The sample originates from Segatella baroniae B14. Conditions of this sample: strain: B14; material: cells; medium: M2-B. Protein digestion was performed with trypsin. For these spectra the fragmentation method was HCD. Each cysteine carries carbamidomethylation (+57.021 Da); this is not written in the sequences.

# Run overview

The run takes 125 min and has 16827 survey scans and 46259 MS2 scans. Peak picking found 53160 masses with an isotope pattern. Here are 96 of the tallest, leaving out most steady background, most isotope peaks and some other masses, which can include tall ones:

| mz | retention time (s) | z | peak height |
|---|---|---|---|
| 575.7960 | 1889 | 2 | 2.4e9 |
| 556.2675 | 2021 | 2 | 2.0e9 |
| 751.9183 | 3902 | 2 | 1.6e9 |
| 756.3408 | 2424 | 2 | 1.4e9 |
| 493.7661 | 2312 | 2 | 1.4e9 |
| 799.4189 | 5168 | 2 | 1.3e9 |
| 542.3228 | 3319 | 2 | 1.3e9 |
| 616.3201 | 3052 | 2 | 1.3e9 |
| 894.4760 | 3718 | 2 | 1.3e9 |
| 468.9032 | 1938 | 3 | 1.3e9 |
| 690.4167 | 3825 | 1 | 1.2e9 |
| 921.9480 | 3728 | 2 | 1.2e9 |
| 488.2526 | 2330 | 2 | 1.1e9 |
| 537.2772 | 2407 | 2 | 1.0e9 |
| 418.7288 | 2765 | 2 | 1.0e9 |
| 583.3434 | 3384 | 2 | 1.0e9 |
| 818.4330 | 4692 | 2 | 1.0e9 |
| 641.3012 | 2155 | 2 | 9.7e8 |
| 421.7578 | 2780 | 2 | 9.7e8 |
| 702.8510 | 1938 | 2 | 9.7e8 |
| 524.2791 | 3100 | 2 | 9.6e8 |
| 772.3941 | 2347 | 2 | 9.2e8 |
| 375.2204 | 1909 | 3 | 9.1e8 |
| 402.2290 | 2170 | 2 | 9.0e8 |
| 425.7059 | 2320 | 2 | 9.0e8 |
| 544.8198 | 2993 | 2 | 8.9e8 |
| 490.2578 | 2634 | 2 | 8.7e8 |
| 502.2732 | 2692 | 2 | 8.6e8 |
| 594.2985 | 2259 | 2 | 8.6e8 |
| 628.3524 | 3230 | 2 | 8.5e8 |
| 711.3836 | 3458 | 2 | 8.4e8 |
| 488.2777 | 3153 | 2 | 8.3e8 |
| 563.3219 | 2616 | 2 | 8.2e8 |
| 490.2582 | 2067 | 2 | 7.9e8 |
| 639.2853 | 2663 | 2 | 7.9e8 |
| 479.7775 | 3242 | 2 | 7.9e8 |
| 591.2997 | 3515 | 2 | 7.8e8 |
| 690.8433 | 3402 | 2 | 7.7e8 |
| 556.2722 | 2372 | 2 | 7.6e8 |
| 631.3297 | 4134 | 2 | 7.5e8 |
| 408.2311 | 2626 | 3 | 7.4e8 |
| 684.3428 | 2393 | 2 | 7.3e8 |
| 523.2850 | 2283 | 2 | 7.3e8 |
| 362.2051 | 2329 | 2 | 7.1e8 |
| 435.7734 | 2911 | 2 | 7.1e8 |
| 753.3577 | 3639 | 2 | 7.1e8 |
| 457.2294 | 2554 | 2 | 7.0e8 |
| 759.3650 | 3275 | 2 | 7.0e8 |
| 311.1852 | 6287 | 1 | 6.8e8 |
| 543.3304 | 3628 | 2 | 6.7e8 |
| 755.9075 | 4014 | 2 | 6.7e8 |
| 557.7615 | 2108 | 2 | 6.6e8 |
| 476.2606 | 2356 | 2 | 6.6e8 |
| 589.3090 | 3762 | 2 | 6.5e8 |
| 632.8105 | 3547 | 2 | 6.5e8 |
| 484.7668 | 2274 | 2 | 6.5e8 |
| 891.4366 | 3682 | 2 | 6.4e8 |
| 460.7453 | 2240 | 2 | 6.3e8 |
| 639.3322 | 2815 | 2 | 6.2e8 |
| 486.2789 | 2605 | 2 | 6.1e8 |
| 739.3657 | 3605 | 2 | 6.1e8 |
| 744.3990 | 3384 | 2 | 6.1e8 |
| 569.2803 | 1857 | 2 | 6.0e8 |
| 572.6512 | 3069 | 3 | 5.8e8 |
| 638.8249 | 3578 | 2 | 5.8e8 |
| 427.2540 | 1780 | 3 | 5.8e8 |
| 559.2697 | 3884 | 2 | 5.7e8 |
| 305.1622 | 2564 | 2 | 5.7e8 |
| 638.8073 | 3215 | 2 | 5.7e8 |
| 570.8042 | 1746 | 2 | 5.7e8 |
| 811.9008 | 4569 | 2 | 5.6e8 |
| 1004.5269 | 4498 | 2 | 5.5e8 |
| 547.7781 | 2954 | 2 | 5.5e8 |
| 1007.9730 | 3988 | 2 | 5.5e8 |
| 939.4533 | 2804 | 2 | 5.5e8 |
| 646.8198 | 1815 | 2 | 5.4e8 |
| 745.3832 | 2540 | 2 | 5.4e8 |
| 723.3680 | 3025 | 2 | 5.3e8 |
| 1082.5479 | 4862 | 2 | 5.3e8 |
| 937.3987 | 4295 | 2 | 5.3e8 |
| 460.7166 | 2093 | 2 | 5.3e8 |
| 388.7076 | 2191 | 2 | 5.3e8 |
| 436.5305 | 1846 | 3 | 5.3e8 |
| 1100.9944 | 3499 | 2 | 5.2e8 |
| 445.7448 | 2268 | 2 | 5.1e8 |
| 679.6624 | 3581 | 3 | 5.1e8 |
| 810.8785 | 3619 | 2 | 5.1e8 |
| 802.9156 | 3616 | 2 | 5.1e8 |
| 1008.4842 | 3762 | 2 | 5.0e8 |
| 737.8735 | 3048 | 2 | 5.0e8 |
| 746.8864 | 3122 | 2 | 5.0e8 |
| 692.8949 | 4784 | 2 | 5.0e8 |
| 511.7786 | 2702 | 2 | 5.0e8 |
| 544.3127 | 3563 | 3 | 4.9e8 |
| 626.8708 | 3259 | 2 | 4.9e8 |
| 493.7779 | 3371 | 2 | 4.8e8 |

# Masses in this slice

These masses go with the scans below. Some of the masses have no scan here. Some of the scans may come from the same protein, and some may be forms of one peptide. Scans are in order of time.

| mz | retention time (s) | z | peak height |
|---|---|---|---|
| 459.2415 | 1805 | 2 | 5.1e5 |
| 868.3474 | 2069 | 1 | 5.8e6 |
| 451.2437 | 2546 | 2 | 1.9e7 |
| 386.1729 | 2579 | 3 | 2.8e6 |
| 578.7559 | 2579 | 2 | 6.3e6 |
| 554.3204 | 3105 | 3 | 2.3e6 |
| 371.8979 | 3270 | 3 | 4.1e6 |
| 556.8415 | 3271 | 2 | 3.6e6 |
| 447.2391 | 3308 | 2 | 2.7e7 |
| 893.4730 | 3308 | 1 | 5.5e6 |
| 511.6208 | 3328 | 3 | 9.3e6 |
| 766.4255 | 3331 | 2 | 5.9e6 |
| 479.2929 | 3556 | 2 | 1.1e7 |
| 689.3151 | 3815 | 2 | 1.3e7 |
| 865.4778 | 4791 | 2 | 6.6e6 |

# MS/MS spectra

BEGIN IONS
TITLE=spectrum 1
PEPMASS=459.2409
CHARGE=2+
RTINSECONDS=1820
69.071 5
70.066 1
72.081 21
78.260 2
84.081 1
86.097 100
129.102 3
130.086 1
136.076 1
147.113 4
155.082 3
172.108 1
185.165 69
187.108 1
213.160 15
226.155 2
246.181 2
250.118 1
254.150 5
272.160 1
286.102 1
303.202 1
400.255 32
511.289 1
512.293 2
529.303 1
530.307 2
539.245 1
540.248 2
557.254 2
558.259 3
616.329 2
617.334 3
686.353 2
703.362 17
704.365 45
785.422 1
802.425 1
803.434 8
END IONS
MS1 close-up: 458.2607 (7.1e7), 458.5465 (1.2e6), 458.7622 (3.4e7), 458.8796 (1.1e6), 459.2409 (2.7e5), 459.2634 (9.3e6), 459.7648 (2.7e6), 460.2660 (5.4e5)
Ranking:
1. QAM[+15.9949]PVIDK, 0.60
Source protein: Alpha-2-macroglobulin family N-region (PBR_0909, D8DVA9, Segatella baroniae), if the peptide is right
Assignments: y_1 at 147.11, y_1-H2O at 129.10, y_1-NH3 at 130.09, a_2 at 172.11, Imm-P at 70.07, Imm-V at 72.08, Imm-K-NH3 at 84.08, Imm-L/I at 86.10
Likely interfering peptide: IVSSEPGVK/2 at m/z 458.26, with b_2 at 213.16, y_2 at 246.18, y_3 at 303.20, y_4 at 400.26, y_6 at 616.33, y_7 at 703.36, y_8 at 802.43

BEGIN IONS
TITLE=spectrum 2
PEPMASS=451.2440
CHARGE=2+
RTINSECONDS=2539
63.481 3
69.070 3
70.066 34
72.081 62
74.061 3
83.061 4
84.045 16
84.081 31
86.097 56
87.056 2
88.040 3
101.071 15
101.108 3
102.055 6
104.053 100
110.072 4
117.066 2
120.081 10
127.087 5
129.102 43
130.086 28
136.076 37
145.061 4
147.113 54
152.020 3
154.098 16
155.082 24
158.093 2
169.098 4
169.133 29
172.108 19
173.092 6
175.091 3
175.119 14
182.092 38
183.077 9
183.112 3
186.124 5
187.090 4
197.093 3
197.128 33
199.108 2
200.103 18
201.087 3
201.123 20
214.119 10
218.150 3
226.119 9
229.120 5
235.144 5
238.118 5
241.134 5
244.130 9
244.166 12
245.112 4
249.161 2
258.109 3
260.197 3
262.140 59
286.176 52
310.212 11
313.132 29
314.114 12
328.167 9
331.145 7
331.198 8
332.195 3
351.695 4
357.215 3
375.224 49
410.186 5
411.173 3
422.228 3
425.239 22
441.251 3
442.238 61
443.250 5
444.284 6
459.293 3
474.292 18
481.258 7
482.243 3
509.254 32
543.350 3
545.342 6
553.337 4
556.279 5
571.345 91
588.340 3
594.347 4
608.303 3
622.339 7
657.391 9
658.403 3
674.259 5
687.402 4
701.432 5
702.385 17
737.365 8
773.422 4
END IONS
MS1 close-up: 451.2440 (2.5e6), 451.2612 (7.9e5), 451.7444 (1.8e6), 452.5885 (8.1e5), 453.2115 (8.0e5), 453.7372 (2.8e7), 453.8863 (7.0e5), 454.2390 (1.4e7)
Ranking:
1. QAMPVIDK, 0.99
Source protein: Alpha-2-macroglobulin family N-region (PBR_0909, D8DVA9, Segatella baroniae)
Assignments: y_1 at 147.11, y_2 at 262.14, y_3 at 375.22, y_4 at 474.29, y_5 at 571.35, y_5++ at 286.18, y_6 at 702.39, y_6++ at 351.70, y_7 at 773.42, b_2 at 200.10, b_3 at 331.15, y_1-H2O at 129.10, y_1-NH3 at 130.09, y_2-H2O at 244.13, y_2-NH3 at 245.11, y_3-H2O at 357.22, y_5-H2O at 553.34, b_2-H2O at 182.09, b_2-NH3 at 183.08, b_3-H2O at 313.13, b_3-NH3 at 314.11, b_4-H2O at 410.19, b_4-NH3 at 411.17, b_5-H2O at 509.25, b_6-H2O at 622.34, b_7-H2O at 737.37, a_1 at 101.07, a_2 at 172.11, prec-H2O++ at 442.24, internal PV-CO at 169.13, internal PV at 197.13, internal ID-CO at 201.12, internal ID at 229.12, internal PVI at 310.21, internal MPV at 328.17, internal PVID at 425.24, internal MPVI at 441.25, Imm-P at 70.07, Imm-V at 72.08, Imm-Q-NH3 at 84.05, Imm-K-NH3 at 84.08, Imm-L/I at 86.10, Imm-D at 88.04, Imm-K at 101.11, Imm-M at 104.05
Likely interfering peptide: SGVNVLSPK/2 at m/z 450.76, with b_2 at 145.06, y_2 at 244.17, y_3 at 331.20, y_4 at 444.28, y_5 at 543.35, y_6 at 657.39

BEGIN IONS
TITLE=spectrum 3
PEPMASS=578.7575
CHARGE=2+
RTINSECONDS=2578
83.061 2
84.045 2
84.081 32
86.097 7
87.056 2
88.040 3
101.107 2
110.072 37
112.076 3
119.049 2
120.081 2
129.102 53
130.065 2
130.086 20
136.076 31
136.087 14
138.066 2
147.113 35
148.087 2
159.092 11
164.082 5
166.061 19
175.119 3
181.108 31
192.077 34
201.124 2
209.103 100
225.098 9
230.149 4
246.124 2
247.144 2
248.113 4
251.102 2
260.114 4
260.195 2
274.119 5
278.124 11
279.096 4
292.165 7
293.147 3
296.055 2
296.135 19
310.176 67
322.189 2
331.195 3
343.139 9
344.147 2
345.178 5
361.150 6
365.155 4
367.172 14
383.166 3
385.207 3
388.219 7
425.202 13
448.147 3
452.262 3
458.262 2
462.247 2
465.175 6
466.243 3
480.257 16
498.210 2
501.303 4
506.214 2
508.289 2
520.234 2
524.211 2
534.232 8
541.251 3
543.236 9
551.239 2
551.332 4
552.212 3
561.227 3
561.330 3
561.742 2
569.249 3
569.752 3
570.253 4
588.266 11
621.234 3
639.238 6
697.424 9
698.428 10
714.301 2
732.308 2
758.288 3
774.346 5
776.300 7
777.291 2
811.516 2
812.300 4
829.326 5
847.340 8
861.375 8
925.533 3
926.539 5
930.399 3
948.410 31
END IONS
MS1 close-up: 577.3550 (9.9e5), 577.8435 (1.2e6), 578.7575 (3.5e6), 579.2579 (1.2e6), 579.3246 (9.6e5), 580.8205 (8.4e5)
Ranking:
1. AHSSWYDYK, 0.99
Source protein: Alpha-2-macroglobulin family N-region (PBR_0909, D8DVA9, Segatella baroniae)
Assignments: y_1 at 147.11, y_2 at 310.18, y_3 at 425.20, y_4 at 588.27, y_5 at 774.35, y_6 at 861.38, y_7 at 948.41, y_8++ at 543.24, b_2 at 209.10, b_3 at 296.14, b_4 at 383.17, b_5 at 569.25, b_6 at 732.31, b_7 at 847.34, y_1-H2O at 129.10, y_1-NH3 at 130.09, y_2-H2O at 292.17, y_2-NH3 at 293.15, y_4-H2O at 570.25, y_7-H2O at 930.40, y_8-H2O++ at 534.23, b_3-H2O at 278.12, b_4-H2O at 365.16, b_5-H2O at 551.24, b_6-H2O at 714.30, b_7-H2O at 829.33, a_2 at 181.11, a_5 at 541.25, prec-H2O++ at 569.75, internal HS at 225.10, internal SW-CO at 246.12, internal YD-CO at 251.10, internal SW at 274.12, internal YD at 279.10, internal SSW-H2O at 343.14, internal SSW at 361.15, internal WYD at 465.18, internal HSSW at 498.21, internal SSWY at 524.21, internal SWYD at 552.21, Imm-K-NH3 at 84.08, Imm-D at 88.04, Imm-K at 101.11, Imm-H at 110.07, Imm-Y at 136.08, Imm-W at 159.09

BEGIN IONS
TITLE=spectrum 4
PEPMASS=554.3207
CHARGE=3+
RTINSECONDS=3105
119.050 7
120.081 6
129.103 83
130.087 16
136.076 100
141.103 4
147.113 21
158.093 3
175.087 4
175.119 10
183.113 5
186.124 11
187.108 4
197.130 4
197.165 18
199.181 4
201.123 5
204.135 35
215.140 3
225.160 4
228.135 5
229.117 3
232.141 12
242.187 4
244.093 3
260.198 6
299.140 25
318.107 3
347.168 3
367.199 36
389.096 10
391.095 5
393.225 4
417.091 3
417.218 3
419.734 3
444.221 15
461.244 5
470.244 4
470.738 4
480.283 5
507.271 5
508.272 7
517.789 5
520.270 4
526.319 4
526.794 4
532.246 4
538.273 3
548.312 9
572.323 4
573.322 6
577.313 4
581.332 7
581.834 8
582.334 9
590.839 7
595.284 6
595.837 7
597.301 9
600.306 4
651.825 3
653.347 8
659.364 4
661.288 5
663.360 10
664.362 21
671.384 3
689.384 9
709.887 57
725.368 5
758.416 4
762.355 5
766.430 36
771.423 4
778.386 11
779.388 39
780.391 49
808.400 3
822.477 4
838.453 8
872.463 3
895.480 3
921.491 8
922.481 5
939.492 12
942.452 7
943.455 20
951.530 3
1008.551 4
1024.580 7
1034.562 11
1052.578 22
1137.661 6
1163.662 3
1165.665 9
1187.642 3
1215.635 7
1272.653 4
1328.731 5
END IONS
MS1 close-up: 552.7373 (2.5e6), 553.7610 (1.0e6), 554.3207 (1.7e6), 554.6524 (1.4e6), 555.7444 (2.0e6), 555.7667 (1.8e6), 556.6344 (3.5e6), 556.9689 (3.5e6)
Ranking:
1. KIIDRPDQLTIYGK via the M+1 peak, 0.99
Source protein: Alpha-2-macroglobulin family N-region (PBR_0909, D8DVA9, Segatella baroniae)
Assignments: y_1 at 147.11, y_2 at 204.14, y_3 at 367.20, y_4 at 480.28, y_5 at 581.33, y_7 at 822.48, y_9 at 1034.56, y_10++ at 595.84, y_11++ at 653.35, y_12++ at 709.89, y_13++ at 766.43, b_2 at 242.19, b_10++ at 590.84, y_1-H2O at 129.10, y_1-NH3 at 130.09, y_2-H2O at 186.12, y_2-NH3 at 187.11, b_2-NH3 at 225.16, b_10-H2O++ at 581.83, prec-NH3+++ at 548.31, Imm-Y at 136.08, b_10-H2O++ isotope at 582.33

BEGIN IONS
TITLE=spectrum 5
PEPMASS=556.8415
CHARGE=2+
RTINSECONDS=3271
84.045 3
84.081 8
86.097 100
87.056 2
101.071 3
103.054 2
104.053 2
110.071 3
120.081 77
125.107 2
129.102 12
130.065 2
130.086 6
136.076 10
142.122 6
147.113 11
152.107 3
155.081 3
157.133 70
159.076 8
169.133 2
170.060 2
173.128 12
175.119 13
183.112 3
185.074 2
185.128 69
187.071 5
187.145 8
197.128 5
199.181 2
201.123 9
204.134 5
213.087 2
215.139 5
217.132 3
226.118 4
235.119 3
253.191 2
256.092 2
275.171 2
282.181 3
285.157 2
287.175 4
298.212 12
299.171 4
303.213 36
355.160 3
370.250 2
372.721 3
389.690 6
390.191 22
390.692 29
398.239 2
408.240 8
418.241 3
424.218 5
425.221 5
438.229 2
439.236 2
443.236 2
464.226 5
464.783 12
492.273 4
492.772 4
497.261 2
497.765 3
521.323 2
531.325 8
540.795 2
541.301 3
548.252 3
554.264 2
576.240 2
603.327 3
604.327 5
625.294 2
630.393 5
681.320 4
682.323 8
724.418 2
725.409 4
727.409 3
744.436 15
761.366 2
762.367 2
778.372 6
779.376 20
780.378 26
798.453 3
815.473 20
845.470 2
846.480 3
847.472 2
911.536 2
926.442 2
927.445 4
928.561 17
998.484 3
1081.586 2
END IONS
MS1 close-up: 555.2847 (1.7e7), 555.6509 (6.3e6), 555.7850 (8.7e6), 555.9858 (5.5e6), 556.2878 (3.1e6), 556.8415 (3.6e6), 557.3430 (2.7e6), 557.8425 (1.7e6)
Ranking:
1. AILANVLDKR, 0.99
Source protein: Alpha-2-macroglobulin family N-region (PBR_0909, D8DVA9, Segatella baroniae)
Assignments: y_1 at 175.12, y_2 at 303.21, y_3 at 418.24, y_4 at 531.33, y_5 at 630.39, y_6 at 744.44, y_6++ at 372.72, y_7 at 815.47, y_7++ at 408.24, y_8 at 928.56, y_8++ at 464.78, y_9++ at 521.32, b_2 at 185.13, b_3 at 298.21, y_6-NH3 at 727.41, y_7-NH3 at 798.45, y_8-NH3 at 911.54, a_2 at 157.13, internal ANV at 285.16, internal LAN at 299.17, internal LANV at 398.24, Imm-K-NH3 at 84.08, Imm-L/I at 86.10, Imm-N at 87.06

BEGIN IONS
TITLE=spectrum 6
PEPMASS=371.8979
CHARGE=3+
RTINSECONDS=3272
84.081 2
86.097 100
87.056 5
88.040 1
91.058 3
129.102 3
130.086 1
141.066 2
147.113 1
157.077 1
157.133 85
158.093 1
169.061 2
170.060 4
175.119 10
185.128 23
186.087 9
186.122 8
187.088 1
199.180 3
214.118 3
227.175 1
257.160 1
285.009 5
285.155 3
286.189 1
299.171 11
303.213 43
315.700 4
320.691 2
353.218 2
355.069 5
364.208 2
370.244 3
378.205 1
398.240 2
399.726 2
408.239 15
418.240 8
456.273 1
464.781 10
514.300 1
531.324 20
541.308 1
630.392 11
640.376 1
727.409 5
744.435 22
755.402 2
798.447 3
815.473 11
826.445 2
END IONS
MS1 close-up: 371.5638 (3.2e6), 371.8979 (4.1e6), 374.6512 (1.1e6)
Ranking:
1. AILANVLDKR via the M+1 peak, 0.99
Source protein: Alpha-2-macroglobulin family N-region (PBR_0909, D8DVA9, Segatella baroniae)
Assignments: y_1 at 175.12, y_2 at 303.21, y_3 at 418.24, y_4 at 531.32, y_5 at 630.39, y_5++ at 315.70, y_6 at 744.44, y_7 at 815.47, y_7++ at 408.24, y_8++ at 464.78, b_2 at 185.13, y_1-NH3 at 158.09, y_2-NH3 at 286.19, y_4-NH3 at 514.30, y_4-H2O++ at 257.16, y_6-NH3 at 727.41, y_6-NH3++ at 364.21, y_7-NH3 at 798.45, y_7-NH3++ at 399.73, y_8-NH3++ at 456.27, a_2 at 157.13, internal AN at 186.09, internal NV-CO at 186.12, internal IL-CO at 199.18, internal NV at 214.12, internal IL at 227.18, internal ANV at 285.16, internal LAN at 299.17, internal LANV at 398.24, Imm-K-NH3 at 84.08, Imm-L/I at 86.10, Imm-N at 87.06, Imm-D at 88.04, internal AN isotope at 187.09

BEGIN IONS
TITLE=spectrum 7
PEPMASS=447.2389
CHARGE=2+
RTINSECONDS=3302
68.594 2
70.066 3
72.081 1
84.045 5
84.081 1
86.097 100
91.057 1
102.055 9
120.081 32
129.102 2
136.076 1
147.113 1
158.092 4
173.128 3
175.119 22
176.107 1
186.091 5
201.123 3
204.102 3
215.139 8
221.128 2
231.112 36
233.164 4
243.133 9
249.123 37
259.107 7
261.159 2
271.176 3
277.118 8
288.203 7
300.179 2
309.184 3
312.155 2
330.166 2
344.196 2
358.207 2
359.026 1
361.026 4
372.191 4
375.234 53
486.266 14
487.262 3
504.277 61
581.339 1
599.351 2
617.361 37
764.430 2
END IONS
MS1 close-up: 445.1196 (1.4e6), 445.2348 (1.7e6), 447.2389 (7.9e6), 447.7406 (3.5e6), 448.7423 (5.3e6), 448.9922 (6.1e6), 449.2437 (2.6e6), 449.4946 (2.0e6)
Ranking:
1. EFLESIR, 0.99
Source protein: Alpha-2-macroglobulin family N-region (PBR_0909, D8DVA9, Segatella baroniae)
Assignments: y_1 at 175.12, y_2 at 288.20, y_3 at 375.23, y_4 at 504.28, y_5 at 617.36, y_5++ at 309.18, y_6 at 764.43, b_2 at 277.12, y_1-NH3 at 158.09, y_2-NH3 at 271.18, y_3-NH3 at 358.21, y_4-H2O at 486.27, y_5-H2O at 599.35, y_5-H2O++ at 300.18, b_2-H2O at 259.11, b_3-H2O at 372.19, a_1 at 102.06, a_2 at 249.12, internal SI-CO at 173.13, internal SI at 201.12, internal LE-CO at 215.14, internal FL-CO at 233.16, internal LE at 243.13, internal FL at 261.16, internal LES-H2O at 312.16, internal LES at 330.17, Imm-E-H2O at 84.05, Imm-L/I at 86.10, Imm-F at 120.08

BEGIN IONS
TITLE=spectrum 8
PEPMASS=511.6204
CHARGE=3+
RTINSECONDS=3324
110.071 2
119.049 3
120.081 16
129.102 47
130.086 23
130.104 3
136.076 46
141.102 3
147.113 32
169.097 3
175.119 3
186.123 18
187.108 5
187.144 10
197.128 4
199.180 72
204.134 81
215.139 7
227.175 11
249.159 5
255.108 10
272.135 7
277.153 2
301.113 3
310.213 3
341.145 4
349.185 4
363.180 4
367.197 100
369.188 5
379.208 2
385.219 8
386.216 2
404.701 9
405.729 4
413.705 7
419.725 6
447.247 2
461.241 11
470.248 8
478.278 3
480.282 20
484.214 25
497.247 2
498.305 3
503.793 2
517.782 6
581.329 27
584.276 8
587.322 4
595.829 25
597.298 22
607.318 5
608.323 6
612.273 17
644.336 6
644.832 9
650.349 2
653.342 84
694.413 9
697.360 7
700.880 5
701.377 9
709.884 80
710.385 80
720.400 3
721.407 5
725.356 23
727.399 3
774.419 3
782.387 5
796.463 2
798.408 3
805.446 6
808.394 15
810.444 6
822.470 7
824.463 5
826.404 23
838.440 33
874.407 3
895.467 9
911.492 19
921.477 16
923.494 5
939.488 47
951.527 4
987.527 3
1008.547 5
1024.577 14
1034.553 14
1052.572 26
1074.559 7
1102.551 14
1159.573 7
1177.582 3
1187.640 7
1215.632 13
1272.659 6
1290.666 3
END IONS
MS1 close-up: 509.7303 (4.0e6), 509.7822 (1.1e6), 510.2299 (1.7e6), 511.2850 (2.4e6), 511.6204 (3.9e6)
Ranking:
1. IIDRPDQLTIYGK via the M+1 peak, 0.99
Source protein: Alpha-2-macroglobulin family N-region (PBR_0909, D8DVA9, Segatella baroniae)
Assignments: y_1 at 147.11, y_2 at 204.13, y_3 at 367.20, y_4 at 480.28, y_5 at 581.33, y_6 at 694.41, y_7 at 822.47, y_9 at 1034.55, y_9++ at 517.78, y_10++ at 595.83, y_11++ at 653.34, y_12++ at 709.88, b_2 at 227.18, b_4 at 498.31, b_6 at 710.39, b_7 at 838.44, b_7++ at 419.73, b_8 at 951.53, b_9 at 1052.57, y_1-H2O at 129.10, y_1-NH3 at 130.09, y_2-H2O at 186.12, y_2-NH3 at 187.11, y_3-H2O at 349.19, y_7-NH3 at 805.45, y_11-H2O++ at 644.34, y_11-NH3++ at 644.83, y_12-H2O++ at 700.88, y_12-NH3++ at 701.38, a_2 at 199.18, a_7 at 810.44, a_9 at 1024.58, internal LT-CO at 187.14, internal LT-H2O at 197.13, internal LT at 215.14, internal IY-CO at 249.16, internal DR at 272.14, internal IY at 277.15, internal PDQ at 341.15, internal DRP at 369.19, internal IDR at 385.22, internal DRPD at 484.21, internal RPDQ at 497.25, Imm-Y at 136.08, y_1-H2O isotope at 130.10

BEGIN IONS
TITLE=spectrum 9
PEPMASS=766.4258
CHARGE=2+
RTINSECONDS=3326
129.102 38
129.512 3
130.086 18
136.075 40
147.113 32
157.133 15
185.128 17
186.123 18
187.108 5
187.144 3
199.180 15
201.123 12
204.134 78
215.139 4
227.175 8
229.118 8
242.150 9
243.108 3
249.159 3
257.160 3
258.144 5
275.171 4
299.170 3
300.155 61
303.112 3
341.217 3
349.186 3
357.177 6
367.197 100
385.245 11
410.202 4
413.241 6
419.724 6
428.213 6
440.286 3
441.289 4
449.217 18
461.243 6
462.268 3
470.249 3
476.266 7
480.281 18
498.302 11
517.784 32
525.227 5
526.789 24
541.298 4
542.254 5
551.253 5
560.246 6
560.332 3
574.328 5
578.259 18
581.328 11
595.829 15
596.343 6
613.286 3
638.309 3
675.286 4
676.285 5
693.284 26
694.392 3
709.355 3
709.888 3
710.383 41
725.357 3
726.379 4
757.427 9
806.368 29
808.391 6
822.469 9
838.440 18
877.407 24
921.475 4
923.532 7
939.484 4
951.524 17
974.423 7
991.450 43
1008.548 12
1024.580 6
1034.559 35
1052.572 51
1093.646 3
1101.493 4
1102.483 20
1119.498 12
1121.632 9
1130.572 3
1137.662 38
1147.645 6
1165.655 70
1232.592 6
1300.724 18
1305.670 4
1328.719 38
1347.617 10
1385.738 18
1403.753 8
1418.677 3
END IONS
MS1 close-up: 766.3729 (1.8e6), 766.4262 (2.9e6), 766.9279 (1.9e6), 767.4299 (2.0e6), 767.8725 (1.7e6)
Ranking:
1. IIDRPDQLTIYGK, 0.99
Source protein: Alpha-2-macroglobulin family N-region (PBR_0909, D8DVA9, Segatella baroniae)
Assignments: y_1 at 147.11, y_2 at 204.13, y_3 at 367.20, y_4 at 480.28, y_5 at 581.33, y_7 at 822.47, y_9 at 1034.56, y_9++ at 517.78, y_10++ at 595.83, y_11 at 1305.67, y_12++ at 709.89, b_2 at 227.18, b_4 at 498.30, b_6 at 710.38, b_7 at 838.44, b_7++ at 419.72, b_8 at 951.52, b_8++ at 476.27, b_9 at 1052.57, b_9++ at 526.79, b_10 at 1165.66, b_11 at 1328.72, b_12 at 1385.74, y_1-H2O at 129.10, y_1-NH3 at 130.09, y_2-H2O at 186.12, y_2-NH3 at 187.11, y_3-H2O at 349.19, y_4-H2O at 462.27, b_10-H2O at 1147.65, b_10-H2O++ at 574.33, a_2 at 199.18, a_8 at 923.53, a_9 at 1024.58, a_10 at 1137.66, a_11 at 1300.72, prec-H2O++ at 757.43, internal LT-CO at 187.14, internal ID-CO at 201.12, internal LT at 215.14, internal ID at 229.12, internal QL at 242.15, internal DQL at 357.18, Imm-Y at 136.08

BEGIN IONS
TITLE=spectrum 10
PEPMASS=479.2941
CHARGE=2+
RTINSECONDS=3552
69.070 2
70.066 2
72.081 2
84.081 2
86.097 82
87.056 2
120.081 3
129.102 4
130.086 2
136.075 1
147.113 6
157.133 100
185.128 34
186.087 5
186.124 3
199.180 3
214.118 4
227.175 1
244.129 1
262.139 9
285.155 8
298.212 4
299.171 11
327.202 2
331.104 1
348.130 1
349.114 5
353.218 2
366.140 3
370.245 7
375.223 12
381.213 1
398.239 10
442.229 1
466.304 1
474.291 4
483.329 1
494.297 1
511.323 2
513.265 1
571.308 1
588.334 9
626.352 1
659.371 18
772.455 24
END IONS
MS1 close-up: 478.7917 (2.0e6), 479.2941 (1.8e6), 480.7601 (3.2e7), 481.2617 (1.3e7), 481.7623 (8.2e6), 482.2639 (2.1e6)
Ranking:
1. AILANVLDK via the M+1 peak, 0.99
Source protein: Alpha-2-macroglobulin family N-region (PBR_0909, D8DVA9, Segatella baroniae)
Assignments: y_1 at 147.11, y_2 at 262.14, y_3 at 375.22, y_4 at 474.29, y_5 at 588.33, y_6 at 659.37, y_7 at 772.46, b_2 at 185.13, b_3 at 298.21, y_1-H2O at 129.10, y_1-NH3 at 130.09, y_2-H2O at 244.13, y_5-NH3 at 571.31, a_2 at 157.13, internal AN at 186.09, internal NV-CO at 186.12, internal IL-CO at 199.18, internal NV at 214.12, internal IL at 227.18, internal ANV at 285.16, internal LAN at 299.17, internal NVL at 327.20, internal LANV at 398.24, internal NVLD at 442.23, Imm-V at 72.08, Imm-K-NH3 at 84.08, Imm-L/I at 86.10, Imm-N at 87.06

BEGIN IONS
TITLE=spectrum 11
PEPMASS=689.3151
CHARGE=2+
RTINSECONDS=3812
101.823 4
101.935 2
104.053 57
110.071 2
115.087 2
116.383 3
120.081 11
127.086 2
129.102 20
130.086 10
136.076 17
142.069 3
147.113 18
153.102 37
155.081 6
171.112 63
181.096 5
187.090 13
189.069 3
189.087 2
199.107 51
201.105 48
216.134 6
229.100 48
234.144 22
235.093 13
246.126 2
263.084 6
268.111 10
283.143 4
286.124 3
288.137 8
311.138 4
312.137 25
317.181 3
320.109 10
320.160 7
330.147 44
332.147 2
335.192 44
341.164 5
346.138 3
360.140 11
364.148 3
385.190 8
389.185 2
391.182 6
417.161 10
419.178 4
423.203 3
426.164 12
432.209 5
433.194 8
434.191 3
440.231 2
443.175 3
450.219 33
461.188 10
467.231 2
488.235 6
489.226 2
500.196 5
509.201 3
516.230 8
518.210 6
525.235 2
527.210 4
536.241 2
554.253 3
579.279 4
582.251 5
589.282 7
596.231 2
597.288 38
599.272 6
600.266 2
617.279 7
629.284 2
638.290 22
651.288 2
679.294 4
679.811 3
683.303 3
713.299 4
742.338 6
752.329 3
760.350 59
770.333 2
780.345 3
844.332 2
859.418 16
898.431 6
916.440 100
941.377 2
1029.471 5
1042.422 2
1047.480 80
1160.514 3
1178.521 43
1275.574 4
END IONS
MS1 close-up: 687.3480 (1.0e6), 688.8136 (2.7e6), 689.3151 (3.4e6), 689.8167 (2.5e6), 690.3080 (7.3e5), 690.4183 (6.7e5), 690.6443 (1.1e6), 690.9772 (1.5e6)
Ranking:
1. TPMMGVYFDTSK via the M+1 peak, 0.99
Source protein: Alpha-2-macroglobulin family N-region (PBR_0909, D8DVA9, Segatella baroniae)
Assignments: y_1 at 147.11, y_2 at 234.14, y_3 at 335.19, y_4 at 450.22, y_5 at 597.29, y_6 at 760.35, y_7 at 859.42, y_8 at 916.44, y_9 at 1047.48, y_10 at 1178.52, y_11 at 1275.57, y_11++ at 638.29, b_2 at 199.11, b_3 at 330.15, b_4 at 461.19, b_5 at 518.21, b_6 at 617.28, b_7 at 780.35, y_1-H2O at 129.10, y_1-NH3 at 130.09, y_2-H2O at 216.13, y_3-H2O at 317.18, y_4-H2O at 432.21, y_4-NH3 at 433.19, y_5-H2O at 579.28, y_6-H2O at 742.34, y_8-H2O at 898.43, y_9-H2O at 1029.47, y_10-H2O at 1160.51, y_11-H2O++ at 629.28, b_2-H2O at 181.10, b_3-H2O at 312.14, b_4-H2O at 443.18, b_5-H2O at 500.20, b_6-H2O at 599.27, a_2 at 171.11, a_6 at 589.28, prec-H2O++ at 679.81, internal MG at 189.07, internal TS at 189.09, internal PM-CO at 201.11, internal PM at 229.10, internal YF-CO at 283.14, internal MGV at 288.14, internal YF at 311.14, internal MMG at 320.11, internal GVY at 320.16, internal FDT-H2O at 346.14, internal PMM at 360.14, internal FDT at 364.15, internal PMMG at 417.16, internal MMGV at 419.18, internal YFD at 426.16, internal GVYF at 467.23, internal PMMGV at 516.23, internal VYFD at 525.24, internal YFDT at 527.21, internal PMMGVY at 679.29, Imm-M at 104.05, Imm-F at 120.08, Imm-Y at 136.08

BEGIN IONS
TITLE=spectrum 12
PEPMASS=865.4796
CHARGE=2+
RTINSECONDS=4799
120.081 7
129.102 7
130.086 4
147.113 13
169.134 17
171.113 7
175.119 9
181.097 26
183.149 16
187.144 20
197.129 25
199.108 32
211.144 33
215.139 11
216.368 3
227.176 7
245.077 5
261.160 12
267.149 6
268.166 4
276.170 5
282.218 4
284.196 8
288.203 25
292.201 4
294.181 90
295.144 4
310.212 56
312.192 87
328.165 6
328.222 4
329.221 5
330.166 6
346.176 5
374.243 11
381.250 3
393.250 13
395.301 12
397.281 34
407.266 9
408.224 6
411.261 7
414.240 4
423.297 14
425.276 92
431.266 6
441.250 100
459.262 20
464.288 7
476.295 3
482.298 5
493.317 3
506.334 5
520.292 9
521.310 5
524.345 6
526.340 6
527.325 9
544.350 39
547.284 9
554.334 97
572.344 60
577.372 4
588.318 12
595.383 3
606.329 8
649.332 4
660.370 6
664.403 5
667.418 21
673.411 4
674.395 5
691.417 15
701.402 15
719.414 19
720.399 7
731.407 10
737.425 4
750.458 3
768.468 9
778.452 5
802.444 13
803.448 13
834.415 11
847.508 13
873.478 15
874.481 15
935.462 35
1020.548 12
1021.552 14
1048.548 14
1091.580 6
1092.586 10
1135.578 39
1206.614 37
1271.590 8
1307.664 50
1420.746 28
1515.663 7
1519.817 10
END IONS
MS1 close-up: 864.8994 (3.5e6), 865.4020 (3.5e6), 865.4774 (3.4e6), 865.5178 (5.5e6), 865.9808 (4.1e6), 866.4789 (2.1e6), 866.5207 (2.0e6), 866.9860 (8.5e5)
Ranking:
1. LPVLTASITNAETMLR, 0.99
Source protein: Alpha-2-macroglobulin family N-region (PBR_0909, D8DVA9, Segatella baroniae)
Assignments: y_1 at 175.12, y_2 at 288.20, y_4 at 520.29, y_5 at 649.33, y_7 at 834.42, y_8 at 935.46, y_9 at 1048.55, y_10 at 1135.58, y_11 at 1206.61, y_12 at 1307.66, y_13 at 1420.75, y_14 at 1519.82, b_2 at 211.14, b_3 at 310.21, b_4 at 423.30, b_5 at 524.35, b_6 at 595.38, b_3-H2O at 292.20, b_5-H2O at 506.33, b_6-H2O at 577.37, b_7-H2O at 664.40, a_2 at 183.15, a_3 at 282.22, a_4 at 395.30, internal PVLT at 411.26, internal PVLTA at 482.30

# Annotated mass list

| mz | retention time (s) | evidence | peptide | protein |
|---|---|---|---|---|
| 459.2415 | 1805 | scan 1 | QAM[+15.9949]PVIDK (uncertain) | Alpha-2-macroglobulin family N-region (D8DVA9), if the peptide is right |
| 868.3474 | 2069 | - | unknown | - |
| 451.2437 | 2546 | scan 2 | QAMPVIDK | Alpha-2-macroglobulin family N-region (D8DVA9) |
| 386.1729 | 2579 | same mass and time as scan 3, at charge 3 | AHSSWYDYK | Alpha-2-macroglobulin family N-region (D8DVA9) |
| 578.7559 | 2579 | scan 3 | AHSSWYDYK | Alpha-2-macroglobulin family N-region (D8DVA9) |
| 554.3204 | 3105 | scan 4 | KIIDRPDQLTIYGK via the M+1 peak | Alpha-2-macroglobulin family N-region (D8DVA9) |
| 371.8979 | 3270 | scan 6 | AILANVLDKR via the M+1 peak | Alpha-2-macroglobulin family N-region (D8DVA9) |
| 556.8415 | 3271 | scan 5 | AILANVLDKR | Alpha-2-macroglobulin family N-region (D8DVA9) |
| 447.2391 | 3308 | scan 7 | EFLESIR | Alpha-2-macroglobulin family N-region (D8DVA9) |
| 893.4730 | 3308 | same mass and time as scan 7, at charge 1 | EFLESIR | Alpha-2-macroglobulin family N-region (D8DVA9) |
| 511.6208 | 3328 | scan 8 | IIDRPDQLTIYGK via the M+1 peak | Alpha-2-macroglobulin family N-region (D8DVA9) |
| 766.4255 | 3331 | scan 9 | IIDRPDQLTIYGK | Alpha-2-macroglobulin family N-region (D8DVA9) |
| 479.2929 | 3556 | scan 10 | AILANVLDK via the M+1 peak | Alpha-2-macroglobulin family N-region (D8DVA9) |
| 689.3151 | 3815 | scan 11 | TPMMGVYFDTSK via the M+1 peak | Alpha-2-macroglobulin family N-region (D8DVA9) |
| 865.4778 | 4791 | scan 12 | LPVLTASITNAETMLR | Alpha-2-macroglobulin family N-region (D8DVA9) |

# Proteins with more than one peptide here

- Scans 2, 3, 4, 5, 6, 7, 8, 9, 10, 11 and 12: 9 peptides of Alpha-2-macroglobulin family N-region (PBR_0909, D8DVA9, Segatella baroniae). These scans cover residues 1489-1512, 1575-1598, 1606-1612 and 1618-1638 of its 1899 residues. Scan 1 may belong here too.